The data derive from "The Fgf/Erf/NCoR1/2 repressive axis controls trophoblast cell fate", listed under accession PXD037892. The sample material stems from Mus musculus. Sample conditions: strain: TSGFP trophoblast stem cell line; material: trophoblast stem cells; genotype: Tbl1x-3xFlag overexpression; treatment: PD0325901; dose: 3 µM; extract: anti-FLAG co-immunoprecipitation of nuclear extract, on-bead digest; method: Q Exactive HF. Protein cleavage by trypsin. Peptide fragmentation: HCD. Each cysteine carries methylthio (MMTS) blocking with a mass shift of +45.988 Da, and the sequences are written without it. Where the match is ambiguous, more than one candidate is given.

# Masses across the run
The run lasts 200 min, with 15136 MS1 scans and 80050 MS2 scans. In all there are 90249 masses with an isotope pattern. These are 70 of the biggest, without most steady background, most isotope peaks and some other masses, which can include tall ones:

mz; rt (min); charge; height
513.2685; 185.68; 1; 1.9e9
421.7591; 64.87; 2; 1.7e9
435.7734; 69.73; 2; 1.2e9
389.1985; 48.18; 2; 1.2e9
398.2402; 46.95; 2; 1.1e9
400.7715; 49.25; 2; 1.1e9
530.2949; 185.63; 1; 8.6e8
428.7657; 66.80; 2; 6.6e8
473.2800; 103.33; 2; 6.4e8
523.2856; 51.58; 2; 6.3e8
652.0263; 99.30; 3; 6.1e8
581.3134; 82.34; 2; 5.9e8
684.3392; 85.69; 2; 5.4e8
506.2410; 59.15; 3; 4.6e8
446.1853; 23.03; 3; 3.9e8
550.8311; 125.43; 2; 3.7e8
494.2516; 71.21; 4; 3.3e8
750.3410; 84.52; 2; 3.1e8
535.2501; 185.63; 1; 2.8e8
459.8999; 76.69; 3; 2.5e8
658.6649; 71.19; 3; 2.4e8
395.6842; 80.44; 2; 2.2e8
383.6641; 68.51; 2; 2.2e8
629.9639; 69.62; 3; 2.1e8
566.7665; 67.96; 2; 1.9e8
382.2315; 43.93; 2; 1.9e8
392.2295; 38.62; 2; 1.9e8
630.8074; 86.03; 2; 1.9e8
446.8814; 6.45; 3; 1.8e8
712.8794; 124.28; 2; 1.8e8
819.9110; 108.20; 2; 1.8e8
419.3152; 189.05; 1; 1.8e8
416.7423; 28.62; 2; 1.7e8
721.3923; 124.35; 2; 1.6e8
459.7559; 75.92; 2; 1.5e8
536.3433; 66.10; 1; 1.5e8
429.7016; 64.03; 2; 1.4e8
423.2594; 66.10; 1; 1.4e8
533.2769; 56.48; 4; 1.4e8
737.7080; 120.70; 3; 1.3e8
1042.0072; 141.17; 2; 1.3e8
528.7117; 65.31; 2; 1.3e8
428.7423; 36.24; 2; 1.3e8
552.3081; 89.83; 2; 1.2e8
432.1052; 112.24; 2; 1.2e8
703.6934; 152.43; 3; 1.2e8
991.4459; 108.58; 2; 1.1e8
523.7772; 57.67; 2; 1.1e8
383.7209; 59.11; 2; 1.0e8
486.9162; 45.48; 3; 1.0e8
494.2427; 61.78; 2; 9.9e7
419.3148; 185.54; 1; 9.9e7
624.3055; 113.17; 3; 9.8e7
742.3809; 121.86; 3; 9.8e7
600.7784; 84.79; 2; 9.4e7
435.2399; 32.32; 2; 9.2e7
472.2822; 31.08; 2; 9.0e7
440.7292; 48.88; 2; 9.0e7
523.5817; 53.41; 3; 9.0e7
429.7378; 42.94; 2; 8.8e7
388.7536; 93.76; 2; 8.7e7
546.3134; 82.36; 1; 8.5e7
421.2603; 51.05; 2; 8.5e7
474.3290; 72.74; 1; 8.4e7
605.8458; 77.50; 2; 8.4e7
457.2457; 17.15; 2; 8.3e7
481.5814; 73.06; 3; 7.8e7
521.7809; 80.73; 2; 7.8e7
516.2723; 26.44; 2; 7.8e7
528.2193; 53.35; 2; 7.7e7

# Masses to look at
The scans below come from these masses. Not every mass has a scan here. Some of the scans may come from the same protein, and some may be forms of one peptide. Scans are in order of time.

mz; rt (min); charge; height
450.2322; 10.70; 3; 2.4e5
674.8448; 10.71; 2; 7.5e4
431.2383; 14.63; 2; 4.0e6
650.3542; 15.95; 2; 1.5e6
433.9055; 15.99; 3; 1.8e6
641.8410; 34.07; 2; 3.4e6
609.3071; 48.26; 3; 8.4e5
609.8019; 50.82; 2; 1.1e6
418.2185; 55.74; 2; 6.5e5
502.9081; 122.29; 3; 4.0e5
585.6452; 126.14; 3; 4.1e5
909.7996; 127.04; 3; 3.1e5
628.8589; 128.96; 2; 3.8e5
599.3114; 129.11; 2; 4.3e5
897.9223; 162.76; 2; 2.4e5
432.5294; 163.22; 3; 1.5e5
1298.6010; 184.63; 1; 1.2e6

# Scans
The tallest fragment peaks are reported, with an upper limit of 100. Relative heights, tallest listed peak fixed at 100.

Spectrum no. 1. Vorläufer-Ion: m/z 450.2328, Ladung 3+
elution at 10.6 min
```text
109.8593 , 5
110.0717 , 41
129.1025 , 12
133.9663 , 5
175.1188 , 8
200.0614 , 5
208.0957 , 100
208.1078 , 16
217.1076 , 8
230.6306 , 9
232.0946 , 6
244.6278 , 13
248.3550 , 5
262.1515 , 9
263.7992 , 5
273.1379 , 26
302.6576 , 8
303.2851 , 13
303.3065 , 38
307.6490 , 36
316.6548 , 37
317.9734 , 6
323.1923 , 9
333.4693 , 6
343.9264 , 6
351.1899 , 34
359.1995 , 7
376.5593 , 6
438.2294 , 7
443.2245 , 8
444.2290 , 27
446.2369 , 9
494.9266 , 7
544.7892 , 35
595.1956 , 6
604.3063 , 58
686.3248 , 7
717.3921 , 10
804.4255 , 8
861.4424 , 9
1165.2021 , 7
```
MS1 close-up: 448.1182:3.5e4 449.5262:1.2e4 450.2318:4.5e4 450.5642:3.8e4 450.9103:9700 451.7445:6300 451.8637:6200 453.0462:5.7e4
Peptide: RGHHGSLGTSSPR - 99%
Identified fragments: 175.1188 -> y(1); 359.1995 -> y(3); 446.2369 -> y(4); 604.3063 -> y(6); 302.6576 -> y(6)++; 717.3921 -> y(7); 804.4255 -> y(8); 861.4424 -> y(9); 351.1899 -> b(3); 244.6278 -> b(4)++; 273.1379 -> b(5)++; 316.6548 -> b(6)++; 307.6490 -> b(6)-H2O++; 443.2245 -> b(9)-H2O++; 323.1923 -> a(3); 444.2290 -> precursor-H2O+++; 110.0717 -> imm H

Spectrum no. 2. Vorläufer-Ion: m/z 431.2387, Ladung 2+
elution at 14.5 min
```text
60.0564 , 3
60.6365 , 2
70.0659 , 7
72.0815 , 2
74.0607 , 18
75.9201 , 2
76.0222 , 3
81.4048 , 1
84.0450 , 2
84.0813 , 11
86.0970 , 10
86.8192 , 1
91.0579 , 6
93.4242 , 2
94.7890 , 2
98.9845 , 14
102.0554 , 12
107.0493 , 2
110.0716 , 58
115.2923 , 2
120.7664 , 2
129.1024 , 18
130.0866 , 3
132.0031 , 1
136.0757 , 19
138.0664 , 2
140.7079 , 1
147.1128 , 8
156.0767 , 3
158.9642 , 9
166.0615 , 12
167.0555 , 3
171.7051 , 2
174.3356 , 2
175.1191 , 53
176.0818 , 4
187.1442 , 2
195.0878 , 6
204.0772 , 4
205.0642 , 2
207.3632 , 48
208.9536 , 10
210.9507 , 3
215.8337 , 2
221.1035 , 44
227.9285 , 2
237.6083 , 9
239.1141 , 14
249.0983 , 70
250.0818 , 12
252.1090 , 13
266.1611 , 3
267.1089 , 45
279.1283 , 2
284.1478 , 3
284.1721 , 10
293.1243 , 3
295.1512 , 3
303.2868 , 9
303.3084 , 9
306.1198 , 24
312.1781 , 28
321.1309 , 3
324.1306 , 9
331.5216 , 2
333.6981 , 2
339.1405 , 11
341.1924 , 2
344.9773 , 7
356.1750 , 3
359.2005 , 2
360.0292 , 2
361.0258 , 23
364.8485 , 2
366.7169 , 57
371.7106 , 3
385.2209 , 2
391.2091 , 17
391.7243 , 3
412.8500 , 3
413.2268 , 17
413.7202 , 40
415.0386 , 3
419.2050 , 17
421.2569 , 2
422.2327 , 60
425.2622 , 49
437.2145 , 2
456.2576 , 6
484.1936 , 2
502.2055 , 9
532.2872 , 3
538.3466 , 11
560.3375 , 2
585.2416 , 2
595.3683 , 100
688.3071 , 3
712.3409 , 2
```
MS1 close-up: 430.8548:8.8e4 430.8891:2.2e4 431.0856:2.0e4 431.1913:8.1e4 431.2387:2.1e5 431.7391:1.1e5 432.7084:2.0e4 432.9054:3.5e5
Peptide: EHGIIHR - 99%
Identified fragments: 175.1191 -> y(1); 312.1781 -> y(2); 425.2622 -> y(3); 538.3466 -> y(4); 595.3683 -> y(5); 366.7169 -> y(6)++; 267.1089 -> b(2); 324.1306 -> b(3); 437.2145 -> b(4); 295.1512 -> y(2)-NH3; 249.0983 -> b(2)-H2O; 306.1198 -> b(3)-H2O; 419.2050 -> b(4)-H2O; 532.2872 -> b(5)-H2O; 102.0554 -> a(1); 239.1141 -> a(2); 422.2327 -> precursor-H2O++; 195.0878 -> int(HG); 421.2569 -> int(HGII); 84.0450 -> imm E-H2O; 86.0970 -> imm L/I; 110.0716 -> imm H

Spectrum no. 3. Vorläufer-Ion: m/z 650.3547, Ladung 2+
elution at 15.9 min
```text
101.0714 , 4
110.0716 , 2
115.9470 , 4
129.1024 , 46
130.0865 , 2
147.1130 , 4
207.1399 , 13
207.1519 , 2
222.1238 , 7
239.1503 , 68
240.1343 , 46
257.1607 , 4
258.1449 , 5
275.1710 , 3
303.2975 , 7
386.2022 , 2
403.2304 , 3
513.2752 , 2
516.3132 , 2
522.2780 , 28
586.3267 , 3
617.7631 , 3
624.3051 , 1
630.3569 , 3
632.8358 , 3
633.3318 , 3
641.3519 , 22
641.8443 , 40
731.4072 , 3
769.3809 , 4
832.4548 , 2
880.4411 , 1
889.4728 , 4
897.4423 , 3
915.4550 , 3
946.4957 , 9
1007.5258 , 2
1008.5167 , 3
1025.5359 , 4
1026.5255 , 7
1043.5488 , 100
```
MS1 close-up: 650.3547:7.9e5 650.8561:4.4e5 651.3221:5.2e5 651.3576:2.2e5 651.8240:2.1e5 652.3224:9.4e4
Peptide: QKPGGTTNLQQK - 99%
Identified fragments: 147.1130 -> y(1); 275.1710 -> y(2); 403.2304 -> y(3); 516.3132 -> y(4); 630.3569 -> y(5); 731.4072 -> y(6); 832.4548 -> y(7); 889.4728 -> y(8); 946.4957 -> y(9); 1043.5488 -> y(10); 522.2780 -> y(10)++; 586.3267 -> y(11)++; 257.1607 -> b(2); 1025.5359 -> b(10); 513.2752 -> b(10)++; 129.1024 -> y(1)-H2O; 130.0865 -> y(1)-NH3; 258.1449 -> y(2)-NH3; 386.2022 -> y(3)-NH3; 1026.5255 -> y(10)-NH3; 239.1503 -> b(2)-H2O; 240.1343 -> b(2)-NH3; 1007.5258 -> b(10)-H2O; 1008.5167 -> b(10)-NH3; 101.0714 -> a(1); 641.3519 -> precursor-H2O++; 641.8443 -> precursor-NH3++

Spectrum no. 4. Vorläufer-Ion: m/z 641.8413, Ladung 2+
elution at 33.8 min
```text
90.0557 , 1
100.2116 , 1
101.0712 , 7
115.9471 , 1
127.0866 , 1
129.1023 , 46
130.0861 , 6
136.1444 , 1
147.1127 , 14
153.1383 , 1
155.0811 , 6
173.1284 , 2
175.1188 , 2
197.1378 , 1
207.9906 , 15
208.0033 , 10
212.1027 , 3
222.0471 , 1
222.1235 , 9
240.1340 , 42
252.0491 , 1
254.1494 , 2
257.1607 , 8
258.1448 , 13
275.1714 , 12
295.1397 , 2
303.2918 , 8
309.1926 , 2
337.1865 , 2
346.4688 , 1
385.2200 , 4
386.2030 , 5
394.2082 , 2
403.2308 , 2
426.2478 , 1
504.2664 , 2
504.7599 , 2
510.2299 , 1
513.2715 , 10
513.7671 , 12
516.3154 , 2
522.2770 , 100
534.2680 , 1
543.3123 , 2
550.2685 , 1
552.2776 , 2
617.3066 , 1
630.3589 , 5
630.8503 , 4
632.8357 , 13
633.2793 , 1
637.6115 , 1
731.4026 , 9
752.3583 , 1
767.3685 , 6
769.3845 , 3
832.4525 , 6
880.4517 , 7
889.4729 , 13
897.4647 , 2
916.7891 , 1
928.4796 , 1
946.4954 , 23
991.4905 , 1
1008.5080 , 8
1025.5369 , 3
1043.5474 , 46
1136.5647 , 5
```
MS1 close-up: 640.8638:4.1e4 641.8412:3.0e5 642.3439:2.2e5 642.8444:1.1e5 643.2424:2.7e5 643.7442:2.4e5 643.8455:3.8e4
Compared with scan 3, this peptide measures about 17.03 Da lighter. Recurring here: that scan's y(4), y(5), y(6), y(7), y(8), y(9), y(10) and y(10)++. Moved by the same mass, divided by the ion's charge: scan 3's b(2) to 240.1340, b(10) to 1008.5080, b(10)++ to 504.7599.
Peptide: [Gln->pyro-Glu]-QKPGGTTNLQQK - 99%
Identified fragments: 147.1127 -> y(1); 275.1714 -> y(2); 403.2308 -> y(3); 516.3154 -> y(4); 630.3589 -> y(5); 731.4026 -> y(6); 832.4525 -> y(7); 889.4729 -> y(8); 946.4954 -> y(9); 1043.5474 -> y(10); 522.2770 -> y(10)++; 240.1340 -> b(2); 337.1865 -> b(3); 394.2082 -> b(4); 552.2776 -> b(6); 767.3685 -> b(8); 880.4517 -> b(9); 1008.5080 -> b(10); 504.7599 -> b(10)++; 1136.5647 -> b(11); 129.1023 -> y(1)-H2O; 130.0861 -> y(1)-NH3; 257.1607 -> y(2)-H2O; 258.1448 -> y(2)-NH3; 385.2200 -> y(3)-H2O; 386.2030 -> y(3)-NH3; 928.4796 -> y(9)-H2O; 1025.5369 -> y(10)-H2O; 513.2715 -> y(10)-H2O++; 513.7671 -> y(10)-NH3++; 222.1235 -> b(2)-H2O; 534.2680 -> b(6)-H2O; 991.4905 -> b(10)-NH3; 309.1926 -> a(3); 632.8357 -> precursor-H2O++; 127.0866 -> int(PG-CO); 155.0811 -> int(PG); 212.1027 -> int(PGG); 101.0712 -> imm Q

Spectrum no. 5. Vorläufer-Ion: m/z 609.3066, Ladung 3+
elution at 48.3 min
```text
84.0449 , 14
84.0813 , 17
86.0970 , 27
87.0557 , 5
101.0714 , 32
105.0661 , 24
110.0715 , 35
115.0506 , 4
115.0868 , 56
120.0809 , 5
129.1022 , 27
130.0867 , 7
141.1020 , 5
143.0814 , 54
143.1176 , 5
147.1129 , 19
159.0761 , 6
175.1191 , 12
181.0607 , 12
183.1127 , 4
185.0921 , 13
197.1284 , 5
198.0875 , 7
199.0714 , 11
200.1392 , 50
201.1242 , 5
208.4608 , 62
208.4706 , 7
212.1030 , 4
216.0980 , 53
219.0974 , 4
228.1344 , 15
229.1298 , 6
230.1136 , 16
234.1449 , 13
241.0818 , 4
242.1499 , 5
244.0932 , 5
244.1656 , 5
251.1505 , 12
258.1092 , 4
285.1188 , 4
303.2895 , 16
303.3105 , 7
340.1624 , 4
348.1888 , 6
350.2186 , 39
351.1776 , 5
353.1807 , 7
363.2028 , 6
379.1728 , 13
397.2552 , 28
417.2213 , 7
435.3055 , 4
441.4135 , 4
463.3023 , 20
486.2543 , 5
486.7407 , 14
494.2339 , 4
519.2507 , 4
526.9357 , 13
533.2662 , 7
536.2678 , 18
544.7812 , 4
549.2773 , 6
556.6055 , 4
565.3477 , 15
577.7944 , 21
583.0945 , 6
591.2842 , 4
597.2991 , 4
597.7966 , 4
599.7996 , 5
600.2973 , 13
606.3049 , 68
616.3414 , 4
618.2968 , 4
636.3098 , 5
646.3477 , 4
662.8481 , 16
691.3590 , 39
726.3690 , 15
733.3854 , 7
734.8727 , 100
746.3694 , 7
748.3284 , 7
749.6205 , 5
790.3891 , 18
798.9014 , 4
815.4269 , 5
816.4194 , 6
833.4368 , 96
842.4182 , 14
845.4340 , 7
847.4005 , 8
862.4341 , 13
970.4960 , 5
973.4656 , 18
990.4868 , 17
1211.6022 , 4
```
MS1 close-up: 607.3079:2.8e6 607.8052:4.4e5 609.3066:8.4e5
Peptide: AASQSGLGPSHPSLSTNSK - 99%
Identified fragments: 147.1129 -> y(1); 234.1449 -> y(2); 348.1888 -> y(3); 536.2678 -> y(5); 833.4368 -> y(8); 417.2213 -> y(8)++; 970.4960 -> y(9); 577.7944 -> y(11)++; 1211.6022 -> y(12); 606.3049 -> y(12)++; 662.8481 -> y(13)++; 691.3590 -> y(14)++; 734.8727 -> y(15)++; 798.9014 -> y(16)++; 842.4182 -> y(17)++; 143.0814 -> b(2); 230.1136 -> b(3); 129.1022 -> y(1)-H2O; 130.0867 -> y(1)-NH3; 815.4269 -> y(8)-H2O; 597.7966 -> y(12)-NH3++; 790.3891 -> y(16)-NH3++; 212.1030 -> b(3)-H2O; 340.1624 -> b(4)-H2O; 597.2991 -> b(7)-H2O; 115.0868 -> a(2); 159.0761 -> int(AS); 183.1127 -> int(SL-H2O); 185.0921 -> int(PS); 198.0875 -> int(SQ-H2O); 201.1242 -> int(SL); 216.0980 -> int(SQ); 228.1344 -> int(GLG); 379.1728 -> int(GPSH); 486.2543 -> int(PSLST); 600.2973 -> int(PSLSTN); 84.0449 -> imm Q-NH3; 84.0813 -> imm K-NH3; 86.0970 -> imm L/I; 87.0557 -> imm N; 101.0714 -> imm Q; 110.0715 -> imm H

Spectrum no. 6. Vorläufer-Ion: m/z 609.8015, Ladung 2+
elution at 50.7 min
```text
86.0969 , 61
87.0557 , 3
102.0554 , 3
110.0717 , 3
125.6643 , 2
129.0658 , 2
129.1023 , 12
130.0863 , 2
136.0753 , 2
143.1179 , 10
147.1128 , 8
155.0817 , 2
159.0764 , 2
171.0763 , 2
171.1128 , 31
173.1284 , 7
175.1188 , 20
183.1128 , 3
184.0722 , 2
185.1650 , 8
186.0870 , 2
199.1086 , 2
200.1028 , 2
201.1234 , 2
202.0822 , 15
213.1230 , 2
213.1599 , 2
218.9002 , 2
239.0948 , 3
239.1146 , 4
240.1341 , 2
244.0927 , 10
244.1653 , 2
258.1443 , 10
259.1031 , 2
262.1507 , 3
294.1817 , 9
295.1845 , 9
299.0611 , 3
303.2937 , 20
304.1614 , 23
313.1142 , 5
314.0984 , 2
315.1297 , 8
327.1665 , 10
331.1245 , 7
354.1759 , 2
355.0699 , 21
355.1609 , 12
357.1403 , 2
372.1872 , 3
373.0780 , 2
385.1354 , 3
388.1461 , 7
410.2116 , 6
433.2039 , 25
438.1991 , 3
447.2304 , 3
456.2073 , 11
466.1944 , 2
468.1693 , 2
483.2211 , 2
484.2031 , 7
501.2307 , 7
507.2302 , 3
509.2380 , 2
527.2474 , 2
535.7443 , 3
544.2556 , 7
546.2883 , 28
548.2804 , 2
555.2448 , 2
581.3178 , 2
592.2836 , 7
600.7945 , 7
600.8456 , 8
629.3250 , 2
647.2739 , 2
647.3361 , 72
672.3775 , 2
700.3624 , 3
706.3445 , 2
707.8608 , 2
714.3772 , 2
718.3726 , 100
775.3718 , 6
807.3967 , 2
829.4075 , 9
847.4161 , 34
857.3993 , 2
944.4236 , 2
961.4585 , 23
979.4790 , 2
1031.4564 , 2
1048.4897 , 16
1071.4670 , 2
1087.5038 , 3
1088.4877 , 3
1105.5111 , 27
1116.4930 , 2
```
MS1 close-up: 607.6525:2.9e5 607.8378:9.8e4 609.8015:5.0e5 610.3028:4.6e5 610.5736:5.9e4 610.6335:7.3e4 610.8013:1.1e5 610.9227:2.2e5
Peptide: IGSNYKAYM[Oxidation]R - 70%
Identified fragments: 175.1188 -> y(1); 847.4161 -> y(6); 961.4585 -> y(7); 1048.4897 -> y(8); 1105.5111 -> y(9); 171.1128 -> b(2); 258.1443 -> b(3); 372.1872 -> b(4); 944.4236 -> y(7)-NH3; 1031.4564 -> y(8)-NH3; 1087.5038 -> y(9)-H2O; 1088.4877 -> y(9)-NH3; 544.2556 -> y(9)-H2O++; 240.1341 -> b(3)-H2O; 354.1759 -> b(4)-H2O; 355.1609 -> b(4)-NH3; 143.1179 -> a(2); 600.7945 -> precursor-H2O++; 259.1031 -> int(GSN); 86.0969 -> imm L/I; 87.0557 -> imm N; 136.0753 -> imm Y

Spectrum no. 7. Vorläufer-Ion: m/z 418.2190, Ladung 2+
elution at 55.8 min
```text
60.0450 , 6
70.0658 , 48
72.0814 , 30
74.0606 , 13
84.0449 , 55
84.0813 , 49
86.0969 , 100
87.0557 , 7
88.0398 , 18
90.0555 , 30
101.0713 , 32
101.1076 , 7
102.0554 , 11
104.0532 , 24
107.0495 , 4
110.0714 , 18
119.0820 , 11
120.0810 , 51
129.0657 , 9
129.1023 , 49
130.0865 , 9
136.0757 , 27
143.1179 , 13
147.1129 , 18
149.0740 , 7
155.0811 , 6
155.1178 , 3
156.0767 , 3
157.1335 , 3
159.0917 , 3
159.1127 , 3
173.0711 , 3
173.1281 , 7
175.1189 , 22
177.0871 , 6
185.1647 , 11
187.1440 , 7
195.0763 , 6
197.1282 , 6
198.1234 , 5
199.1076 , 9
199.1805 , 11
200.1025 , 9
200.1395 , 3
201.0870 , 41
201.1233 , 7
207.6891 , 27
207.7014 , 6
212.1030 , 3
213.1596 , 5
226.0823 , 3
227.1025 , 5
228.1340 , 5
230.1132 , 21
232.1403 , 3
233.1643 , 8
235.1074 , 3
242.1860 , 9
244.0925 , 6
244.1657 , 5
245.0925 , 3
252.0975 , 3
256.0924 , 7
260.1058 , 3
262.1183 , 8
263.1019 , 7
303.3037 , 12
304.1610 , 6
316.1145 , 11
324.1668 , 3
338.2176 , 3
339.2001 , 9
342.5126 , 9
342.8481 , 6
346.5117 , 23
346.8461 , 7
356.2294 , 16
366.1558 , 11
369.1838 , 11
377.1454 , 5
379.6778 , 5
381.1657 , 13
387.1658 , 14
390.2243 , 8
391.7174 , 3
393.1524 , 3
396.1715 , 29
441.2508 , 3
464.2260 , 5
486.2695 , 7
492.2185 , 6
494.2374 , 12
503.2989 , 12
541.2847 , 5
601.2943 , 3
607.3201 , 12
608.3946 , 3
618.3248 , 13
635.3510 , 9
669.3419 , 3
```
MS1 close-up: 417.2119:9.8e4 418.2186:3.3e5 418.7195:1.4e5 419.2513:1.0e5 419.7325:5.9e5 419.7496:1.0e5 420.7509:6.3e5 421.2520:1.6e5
Peptide: KLNFDQA - 95%
Identified fragments: 90.0555 -> y(1); 242.1860 -> b(2); 356.2294 -> b(3); 503.2989 -> b(4); 618.3248 -> b(5); 200.1025 -> y(2)-H2O; 201.0870 -> y(2)-NH3; 316.1145 -> y(3)-NH3; 338.2176 -> b(3)-H2O; 339.2001 -> b(3)-NH3; 486.2695 -> b(4)-NH3; 601.2943 -> b(5)-NH3; 101.1076 -> a(1); 377.1454 -> int(NFD); 84.0449 -> imm Q-NH3; 84.0813 -> imm K-NH3; 86.0969 -> imm L/I; 87.0557 -> imm N; 88.0398 -> imm D; 101.0713 -> imm Q; 120.0810 -> imm F

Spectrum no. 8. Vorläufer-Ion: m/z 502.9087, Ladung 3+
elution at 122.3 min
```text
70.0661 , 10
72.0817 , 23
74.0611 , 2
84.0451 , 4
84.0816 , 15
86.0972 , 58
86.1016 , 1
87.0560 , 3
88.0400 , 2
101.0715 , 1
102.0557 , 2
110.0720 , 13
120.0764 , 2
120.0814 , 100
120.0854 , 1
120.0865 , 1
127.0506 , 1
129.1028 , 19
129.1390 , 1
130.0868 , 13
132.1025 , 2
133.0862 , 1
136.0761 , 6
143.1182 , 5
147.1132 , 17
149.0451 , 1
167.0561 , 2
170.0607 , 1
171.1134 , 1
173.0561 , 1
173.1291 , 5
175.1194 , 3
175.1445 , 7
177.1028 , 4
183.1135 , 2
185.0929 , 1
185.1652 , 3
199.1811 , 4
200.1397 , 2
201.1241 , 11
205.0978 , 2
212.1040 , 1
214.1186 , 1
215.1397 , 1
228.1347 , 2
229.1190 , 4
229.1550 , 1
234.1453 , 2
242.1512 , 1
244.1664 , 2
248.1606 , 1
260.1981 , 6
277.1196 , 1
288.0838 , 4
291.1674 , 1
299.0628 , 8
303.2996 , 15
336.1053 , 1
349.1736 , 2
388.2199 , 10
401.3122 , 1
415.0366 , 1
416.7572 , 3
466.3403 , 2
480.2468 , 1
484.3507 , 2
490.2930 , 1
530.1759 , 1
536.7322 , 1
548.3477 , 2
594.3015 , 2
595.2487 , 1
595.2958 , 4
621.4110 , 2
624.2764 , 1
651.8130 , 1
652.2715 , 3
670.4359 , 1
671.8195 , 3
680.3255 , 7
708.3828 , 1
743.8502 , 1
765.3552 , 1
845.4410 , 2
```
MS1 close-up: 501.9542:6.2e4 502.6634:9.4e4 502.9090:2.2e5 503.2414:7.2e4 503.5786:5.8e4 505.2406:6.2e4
Peptide: FGDDLNHISCVIK - 99%
Identified fragments: 147.1132 -> y(1); 74.0611 -> y(1)++; 260.1981 -> y(2); 595.2958 -> y(5); 708.3828 -> y(6); 845.4410 -> y(7); 480.2468 -> y(8)++; 594.3015 -> y(10)++; 651.8130 -> y(11)++; 680.3255 -> y(12)++; 205.0978 -> b(2); 129.1028 -> y(1)-H2O; 130.0868 -> y(1)-NH3; 671.8195 -> y(12)-NH3++; 177.1028 -> a(2); 173.0561 -> int(GD); 173.1291 -> int(IS-CO); 183.1135 -> int(IS-H2O); 200.1397 -> int(LN-CO); 201.1241 -> int(IS); 228.1347 -> int(LN); 229.1190 -> int(DL); 288.0838 -> int(GDD); 336.1053 -> int(SCV); 72.0817 -> imm V; 84.0816 -> imm K-NH3; 86.0972 -> imm L/I; 87.0560 -> imm N; 88.0400 -> imm D; 110.0720 -> imm H; 120.0814 -> imm F

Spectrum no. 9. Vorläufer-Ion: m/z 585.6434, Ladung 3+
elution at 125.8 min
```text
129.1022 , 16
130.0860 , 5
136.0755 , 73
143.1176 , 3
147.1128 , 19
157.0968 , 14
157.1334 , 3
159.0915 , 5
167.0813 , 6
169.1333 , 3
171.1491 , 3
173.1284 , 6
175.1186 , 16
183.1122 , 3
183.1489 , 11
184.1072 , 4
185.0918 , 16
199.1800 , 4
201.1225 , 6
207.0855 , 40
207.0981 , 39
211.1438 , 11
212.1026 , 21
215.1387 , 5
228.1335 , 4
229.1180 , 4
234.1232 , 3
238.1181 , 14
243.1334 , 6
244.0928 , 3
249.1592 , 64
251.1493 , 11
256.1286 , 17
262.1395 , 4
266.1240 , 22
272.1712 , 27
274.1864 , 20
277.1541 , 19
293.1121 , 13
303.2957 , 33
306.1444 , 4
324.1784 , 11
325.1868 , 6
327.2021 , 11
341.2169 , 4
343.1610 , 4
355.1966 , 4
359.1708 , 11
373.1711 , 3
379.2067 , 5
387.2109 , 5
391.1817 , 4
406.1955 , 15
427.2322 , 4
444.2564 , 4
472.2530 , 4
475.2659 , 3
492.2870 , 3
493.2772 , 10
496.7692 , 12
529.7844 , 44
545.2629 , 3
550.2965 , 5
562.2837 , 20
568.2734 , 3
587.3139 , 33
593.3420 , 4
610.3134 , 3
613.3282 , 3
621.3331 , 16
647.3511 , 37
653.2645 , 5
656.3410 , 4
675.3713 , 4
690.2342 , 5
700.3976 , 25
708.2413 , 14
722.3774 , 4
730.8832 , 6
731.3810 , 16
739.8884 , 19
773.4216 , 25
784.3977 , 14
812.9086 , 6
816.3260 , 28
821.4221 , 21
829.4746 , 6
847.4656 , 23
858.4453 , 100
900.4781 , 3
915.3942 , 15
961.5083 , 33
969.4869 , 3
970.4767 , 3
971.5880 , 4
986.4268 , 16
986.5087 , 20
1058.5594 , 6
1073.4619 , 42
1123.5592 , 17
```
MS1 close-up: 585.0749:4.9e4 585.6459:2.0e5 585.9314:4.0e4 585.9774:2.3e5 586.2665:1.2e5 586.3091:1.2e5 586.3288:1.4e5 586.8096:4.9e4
Peptide: IYELLHQPNPFEVR - 99%
Identified fragments: 175.1186 -> y(1); 274.1864 -> y(2); 550.2965 -> y(4); 647.3511 -> y(5); 324.1784 -> y(5)++; 858.4453 -> y(7); 986.5087 -> y(8); 1123.5592 -> y(9); 562.2837 -> y(9)++; 675.3713 -> y(11)++; 739.8884 -> y(12)++; 821.4221 -> y(13)++; 277.1541 -> b(2); 406.1955 -> b(3); 610.3134 -> y(10)-NH3++; 730.8832 -> y(12)-H2O++; 731.3810 -> y(12)-NH3++; 812.9086 -> y(13)-NH3++; 249.1592 -> a(2); 359.1708 -> int(NPF); 379.2067 -> int(LHQ); 493.2772 -> int(ELLH); 136.0755 -> imm Y

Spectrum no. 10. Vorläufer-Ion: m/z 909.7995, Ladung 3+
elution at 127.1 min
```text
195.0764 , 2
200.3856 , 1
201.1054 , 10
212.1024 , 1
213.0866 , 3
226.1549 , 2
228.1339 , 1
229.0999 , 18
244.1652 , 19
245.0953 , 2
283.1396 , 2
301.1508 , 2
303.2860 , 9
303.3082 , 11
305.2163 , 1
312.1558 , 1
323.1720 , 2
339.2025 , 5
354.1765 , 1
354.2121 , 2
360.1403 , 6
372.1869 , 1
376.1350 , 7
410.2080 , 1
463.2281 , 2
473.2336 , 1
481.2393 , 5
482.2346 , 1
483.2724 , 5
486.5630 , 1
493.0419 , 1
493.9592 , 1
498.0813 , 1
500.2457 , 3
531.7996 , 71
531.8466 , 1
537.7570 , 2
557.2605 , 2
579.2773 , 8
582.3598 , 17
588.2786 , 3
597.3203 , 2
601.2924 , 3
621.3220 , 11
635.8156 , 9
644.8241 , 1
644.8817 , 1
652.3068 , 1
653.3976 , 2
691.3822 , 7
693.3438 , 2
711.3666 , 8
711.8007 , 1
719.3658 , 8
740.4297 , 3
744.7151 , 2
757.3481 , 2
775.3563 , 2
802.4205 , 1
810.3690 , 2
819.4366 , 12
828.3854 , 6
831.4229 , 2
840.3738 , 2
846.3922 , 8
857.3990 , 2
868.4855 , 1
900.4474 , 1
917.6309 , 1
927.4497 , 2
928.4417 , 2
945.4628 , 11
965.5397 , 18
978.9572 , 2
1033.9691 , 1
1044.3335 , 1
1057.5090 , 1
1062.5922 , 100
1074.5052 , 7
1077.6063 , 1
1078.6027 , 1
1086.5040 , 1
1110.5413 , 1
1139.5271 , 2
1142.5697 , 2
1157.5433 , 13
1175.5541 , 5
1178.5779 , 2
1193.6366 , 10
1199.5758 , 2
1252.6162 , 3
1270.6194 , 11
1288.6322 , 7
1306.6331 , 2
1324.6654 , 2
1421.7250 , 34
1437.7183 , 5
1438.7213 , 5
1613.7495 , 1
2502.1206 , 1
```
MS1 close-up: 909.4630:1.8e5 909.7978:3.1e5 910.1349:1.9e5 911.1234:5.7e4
Peptide: no confident match

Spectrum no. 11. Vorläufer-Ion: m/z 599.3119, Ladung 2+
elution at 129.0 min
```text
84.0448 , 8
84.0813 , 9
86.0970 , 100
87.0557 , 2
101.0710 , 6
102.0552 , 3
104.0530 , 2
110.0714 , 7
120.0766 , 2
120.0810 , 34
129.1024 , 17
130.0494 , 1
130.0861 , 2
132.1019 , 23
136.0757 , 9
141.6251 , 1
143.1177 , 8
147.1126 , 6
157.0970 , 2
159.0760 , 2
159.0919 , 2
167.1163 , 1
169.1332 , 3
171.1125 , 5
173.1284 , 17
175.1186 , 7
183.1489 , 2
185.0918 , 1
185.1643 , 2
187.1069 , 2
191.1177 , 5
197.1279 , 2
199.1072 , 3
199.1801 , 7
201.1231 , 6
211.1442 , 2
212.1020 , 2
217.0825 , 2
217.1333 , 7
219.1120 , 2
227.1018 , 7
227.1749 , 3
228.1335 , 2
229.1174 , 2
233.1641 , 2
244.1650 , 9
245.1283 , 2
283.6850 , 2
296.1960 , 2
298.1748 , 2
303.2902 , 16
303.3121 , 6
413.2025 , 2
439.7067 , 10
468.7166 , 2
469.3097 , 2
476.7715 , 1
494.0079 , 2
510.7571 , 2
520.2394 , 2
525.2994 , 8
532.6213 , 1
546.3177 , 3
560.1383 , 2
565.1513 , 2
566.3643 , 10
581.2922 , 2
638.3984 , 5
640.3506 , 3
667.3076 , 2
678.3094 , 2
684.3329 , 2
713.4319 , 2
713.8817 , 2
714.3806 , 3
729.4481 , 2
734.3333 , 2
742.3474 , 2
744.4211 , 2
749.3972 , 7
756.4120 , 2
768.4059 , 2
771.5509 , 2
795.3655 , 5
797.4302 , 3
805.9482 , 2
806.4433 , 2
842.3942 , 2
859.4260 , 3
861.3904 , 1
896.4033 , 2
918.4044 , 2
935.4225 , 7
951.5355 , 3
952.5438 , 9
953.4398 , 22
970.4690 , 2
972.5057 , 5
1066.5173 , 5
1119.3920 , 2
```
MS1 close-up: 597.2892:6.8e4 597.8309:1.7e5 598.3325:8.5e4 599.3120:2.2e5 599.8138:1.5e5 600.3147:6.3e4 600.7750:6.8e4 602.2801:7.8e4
Peptide: KFDEFQTGIL - 99%
Identified fragments: 132.1019 -> y(1); 520.2394 -> b(4); 667.3076 -> b(5); 795.3655 -> b(6); 953.4398 -> b(8); 1066.5173 -> b(9); 227.1749 -> y(2)-H2O; 439.7067 -> b(7)-H2O++; 935.4225 -> b(8)-H2O; 84.0448 -> imm E-H2O; 84.0813 -> imm K-NH3; 86.0970 -> imm L/I; 101.0710 -> imm Q; 102.0552 -> imm E; 120.0810 -> imm F

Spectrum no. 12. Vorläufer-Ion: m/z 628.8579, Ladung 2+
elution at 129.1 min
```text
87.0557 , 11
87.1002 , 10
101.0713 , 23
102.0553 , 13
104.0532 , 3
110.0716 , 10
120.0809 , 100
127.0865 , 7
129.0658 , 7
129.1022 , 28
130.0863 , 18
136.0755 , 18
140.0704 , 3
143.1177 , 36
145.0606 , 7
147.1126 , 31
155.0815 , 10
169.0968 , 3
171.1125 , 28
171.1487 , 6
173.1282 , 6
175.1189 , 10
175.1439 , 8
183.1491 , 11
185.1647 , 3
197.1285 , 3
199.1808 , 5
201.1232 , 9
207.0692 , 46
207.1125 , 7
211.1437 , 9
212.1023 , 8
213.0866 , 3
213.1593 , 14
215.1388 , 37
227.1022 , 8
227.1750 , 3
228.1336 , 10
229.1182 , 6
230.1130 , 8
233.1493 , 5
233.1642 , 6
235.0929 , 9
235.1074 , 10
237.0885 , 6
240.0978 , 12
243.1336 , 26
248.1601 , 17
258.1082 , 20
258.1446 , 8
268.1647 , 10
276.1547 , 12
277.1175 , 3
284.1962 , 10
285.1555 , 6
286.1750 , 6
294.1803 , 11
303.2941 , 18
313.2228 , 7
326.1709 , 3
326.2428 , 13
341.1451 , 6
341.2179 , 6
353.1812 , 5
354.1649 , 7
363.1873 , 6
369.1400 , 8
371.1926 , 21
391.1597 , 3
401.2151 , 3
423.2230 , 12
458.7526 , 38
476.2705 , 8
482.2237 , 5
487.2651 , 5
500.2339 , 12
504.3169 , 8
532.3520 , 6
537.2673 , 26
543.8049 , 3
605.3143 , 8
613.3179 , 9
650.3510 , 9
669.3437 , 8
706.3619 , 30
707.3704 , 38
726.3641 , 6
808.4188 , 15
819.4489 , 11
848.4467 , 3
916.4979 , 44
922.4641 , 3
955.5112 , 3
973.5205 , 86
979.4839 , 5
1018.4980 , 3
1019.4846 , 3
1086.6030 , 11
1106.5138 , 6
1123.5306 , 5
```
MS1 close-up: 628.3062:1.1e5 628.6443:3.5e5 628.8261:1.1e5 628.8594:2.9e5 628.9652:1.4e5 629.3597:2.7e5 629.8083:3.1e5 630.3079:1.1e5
Peptide: GLIGPLTELDTK - 99%
Identified fragments: 147.1126 -> y(1); 248.1601 -> y(2); 363.1873 -> y(3); 476.2705 -> y(4); 605.3143 -> y(5); 706.3619 -> y(6); 819.4489 -> y(7); 916.4979 -> y(8); 458.7526 -> y(8)++; 973.5205 -> y(9); 487.2651 -> y(9)++; 1086.6030 -> y(10); 543.8049 -> y(10)++; 171.1125 -> b(2); 284.1962 -> b(3); 341.2179 -> b(4); 129.1022 -> y(1)-H2O; 130.0863 -> y(1)-NH3; 955.5112 -> y(9)-H2O; 143.1177 -> a(2); 313.2228 -> a(4); 268.1647 -> int(IGP); 669.3437 -> int(PLTELD); 102.0553 -> imm E
Probable co-eluting peptide: LEQELFSGGNTGINFEK/3 at m/z 628.31, with 243.1336 -> b(2); 276.1547 -> y(2); 371.1926 -> b(3); 423.2230 -> y(3); 500.2339 -> b(4); 537.2673 -> y(4); 613.3179 -> b(5); 650.3510 -> y(5); 707.3704 -> y(6); 808.4188 -> y(7); 922.4641 -> y(8); 979.4839 -> y(9); 1123.5306 -> y(11)

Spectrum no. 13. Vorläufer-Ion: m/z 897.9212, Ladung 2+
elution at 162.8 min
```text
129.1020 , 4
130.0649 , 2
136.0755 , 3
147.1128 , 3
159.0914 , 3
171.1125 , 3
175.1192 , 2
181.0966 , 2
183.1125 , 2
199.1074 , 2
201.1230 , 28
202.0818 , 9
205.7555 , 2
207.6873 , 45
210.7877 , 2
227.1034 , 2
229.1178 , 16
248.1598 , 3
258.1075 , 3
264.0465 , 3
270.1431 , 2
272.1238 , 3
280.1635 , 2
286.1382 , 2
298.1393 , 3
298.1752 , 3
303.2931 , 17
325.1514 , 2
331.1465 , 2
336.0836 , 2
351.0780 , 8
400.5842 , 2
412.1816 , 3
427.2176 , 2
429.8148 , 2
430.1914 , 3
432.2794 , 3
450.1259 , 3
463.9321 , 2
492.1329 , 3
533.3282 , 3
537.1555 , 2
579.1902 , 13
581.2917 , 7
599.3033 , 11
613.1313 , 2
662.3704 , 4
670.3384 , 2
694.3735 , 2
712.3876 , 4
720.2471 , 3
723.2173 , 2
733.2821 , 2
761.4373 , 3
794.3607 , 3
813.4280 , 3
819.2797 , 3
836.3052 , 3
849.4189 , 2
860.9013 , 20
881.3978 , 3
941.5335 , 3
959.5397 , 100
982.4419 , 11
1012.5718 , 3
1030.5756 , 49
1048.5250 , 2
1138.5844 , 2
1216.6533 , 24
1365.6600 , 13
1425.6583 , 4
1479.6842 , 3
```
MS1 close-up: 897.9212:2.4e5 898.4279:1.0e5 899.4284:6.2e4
Peptide: DISNCWAPTVETAITK - 99%
Identified fragments: 147.1128 -> y(1); 248.1598 -> y(2); 432.2794 -> y(4); 533.3282 -> y(5); 662.3704 -> y(6); 761.4373 -> y(7); 959.5397 -> y(9); 1030.5756 -> y(10); 1216.6533 -> y(11); 1365.6600 -> y(12); 1479.6842 -> y(13); 229.1178 -> b(2); 430.1914 -> b(4); 579.1902 -> b(5); 836.3052 -> b(7); 129.1020 -> y(1)-H2O; 941.5335 -> y(9)-H2O; 1012.5718 -> y(10)-H2O; 298.1393 -> b(3)-H2O; 412.1816 -> b(4)-H2O; 819.2797 -> b(7)-NH3; 201.1230 -> a(2); 171.1125 -> int(PT-CO); 181.0966 -> int(PT-H2O); 199.1074 -> int(PT); 202.0818 -> int(SN); 264.0465 -> int(NC); 270.1431 -> int(APT); 280.1635 -> int(PTV-H2O); 298.1752 -> int(PTV); 336.0836 -> int(CW); 351.0780 -> int(SNC); 427.2176 -> int(PTVE); 450.1259 -> int(NCW); 537.1555 -> int(SNCW); 599.3033 -> int(PTVETA); 159.0914 -> imm W

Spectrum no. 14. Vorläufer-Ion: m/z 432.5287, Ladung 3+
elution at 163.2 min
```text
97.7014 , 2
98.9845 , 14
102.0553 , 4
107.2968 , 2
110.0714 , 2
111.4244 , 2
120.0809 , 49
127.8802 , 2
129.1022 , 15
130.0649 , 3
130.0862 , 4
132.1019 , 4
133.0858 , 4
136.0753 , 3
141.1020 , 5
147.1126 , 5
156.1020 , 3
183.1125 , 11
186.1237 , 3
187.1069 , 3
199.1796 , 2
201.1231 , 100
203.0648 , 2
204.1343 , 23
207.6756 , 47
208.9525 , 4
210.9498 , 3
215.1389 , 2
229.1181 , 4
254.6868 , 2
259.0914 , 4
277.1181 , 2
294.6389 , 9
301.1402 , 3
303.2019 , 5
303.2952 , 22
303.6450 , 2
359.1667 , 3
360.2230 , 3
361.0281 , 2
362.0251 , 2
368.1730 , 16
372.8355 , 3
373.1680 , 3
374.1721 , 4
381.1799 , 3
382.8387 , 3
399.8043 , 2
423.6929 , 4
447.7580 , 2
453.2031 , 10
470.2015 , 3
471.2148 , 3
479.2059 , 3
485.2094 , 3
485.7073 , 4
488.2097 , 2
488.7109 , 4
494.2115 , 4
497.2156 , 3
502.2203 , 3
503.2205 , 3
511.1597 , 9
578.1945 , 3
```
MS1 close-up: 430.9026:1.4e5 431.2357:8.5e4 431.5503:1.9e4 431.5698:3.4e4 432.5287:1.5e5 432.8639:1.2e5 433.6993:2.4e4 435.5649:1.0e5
Peptide: none found

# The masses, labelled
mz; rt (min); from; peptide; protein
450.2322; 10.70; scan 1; RGHHGSLGTSSPR; Bud13
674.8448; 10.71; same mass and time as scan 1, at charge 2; RGHHGSLGTSSPR; Bud13
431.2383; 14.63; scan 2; EHGIIHR; Prag1
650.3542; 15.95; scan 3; QKPGGTTNLQQK; Prag1
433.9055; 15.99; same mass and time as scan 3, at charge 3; QKPGGTTNLQQK; Prag1
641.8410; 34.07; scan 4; [Gln->pyro-Glu]-QKPGGTTNLQQK; Prag1
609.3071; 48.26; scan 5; AASQSGLGPSHPSLSTNSK; Bud13
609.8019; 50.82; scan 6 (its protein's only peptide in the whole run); IGSNYKAYM[Oxidation]R (uncertain); Syn3, if the peptide is right (rests on one peptide)
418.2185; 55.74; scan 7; KLNFDQA; Bacc1
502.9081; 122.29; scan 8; FGDDLNHISCVIK; Bacc1
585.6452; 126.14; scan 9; IYELLHQPNPFEVR; Prag1
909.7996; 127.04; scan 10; unknown; -
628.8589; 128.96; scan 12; GLIGPLTELDTK; Tada3
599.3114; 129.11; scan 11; KFDEFQTGIL; Prag1
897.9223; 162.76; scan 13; DISNCWAPTVETAITK; Wdr43
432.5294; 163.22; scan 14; unknown; -
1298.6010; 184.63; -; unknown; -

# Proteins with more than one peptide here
- Scans 1 and 5: 2 peptides of BUD13 homolog (Bud13, Q8R149). These scans cover residues 254-266 and 318-336 of its 637 residues.
- Scans 2, 3, 4, 9 and 11: 4 peptides of Inactive tyrosine-protein kinase PRAG1 (Prag1, Q571I4). These scans cover residues 1117-1123, 1189-1200 and 1218-1241 of its 1373 residues.
- Scans 7 and 8: 2 peptides of BPTF-associated chromatin complex component 1 (Bacc1, Q9DCT6). These scans cover residues 57-69 and 165-171 of its 171 residues.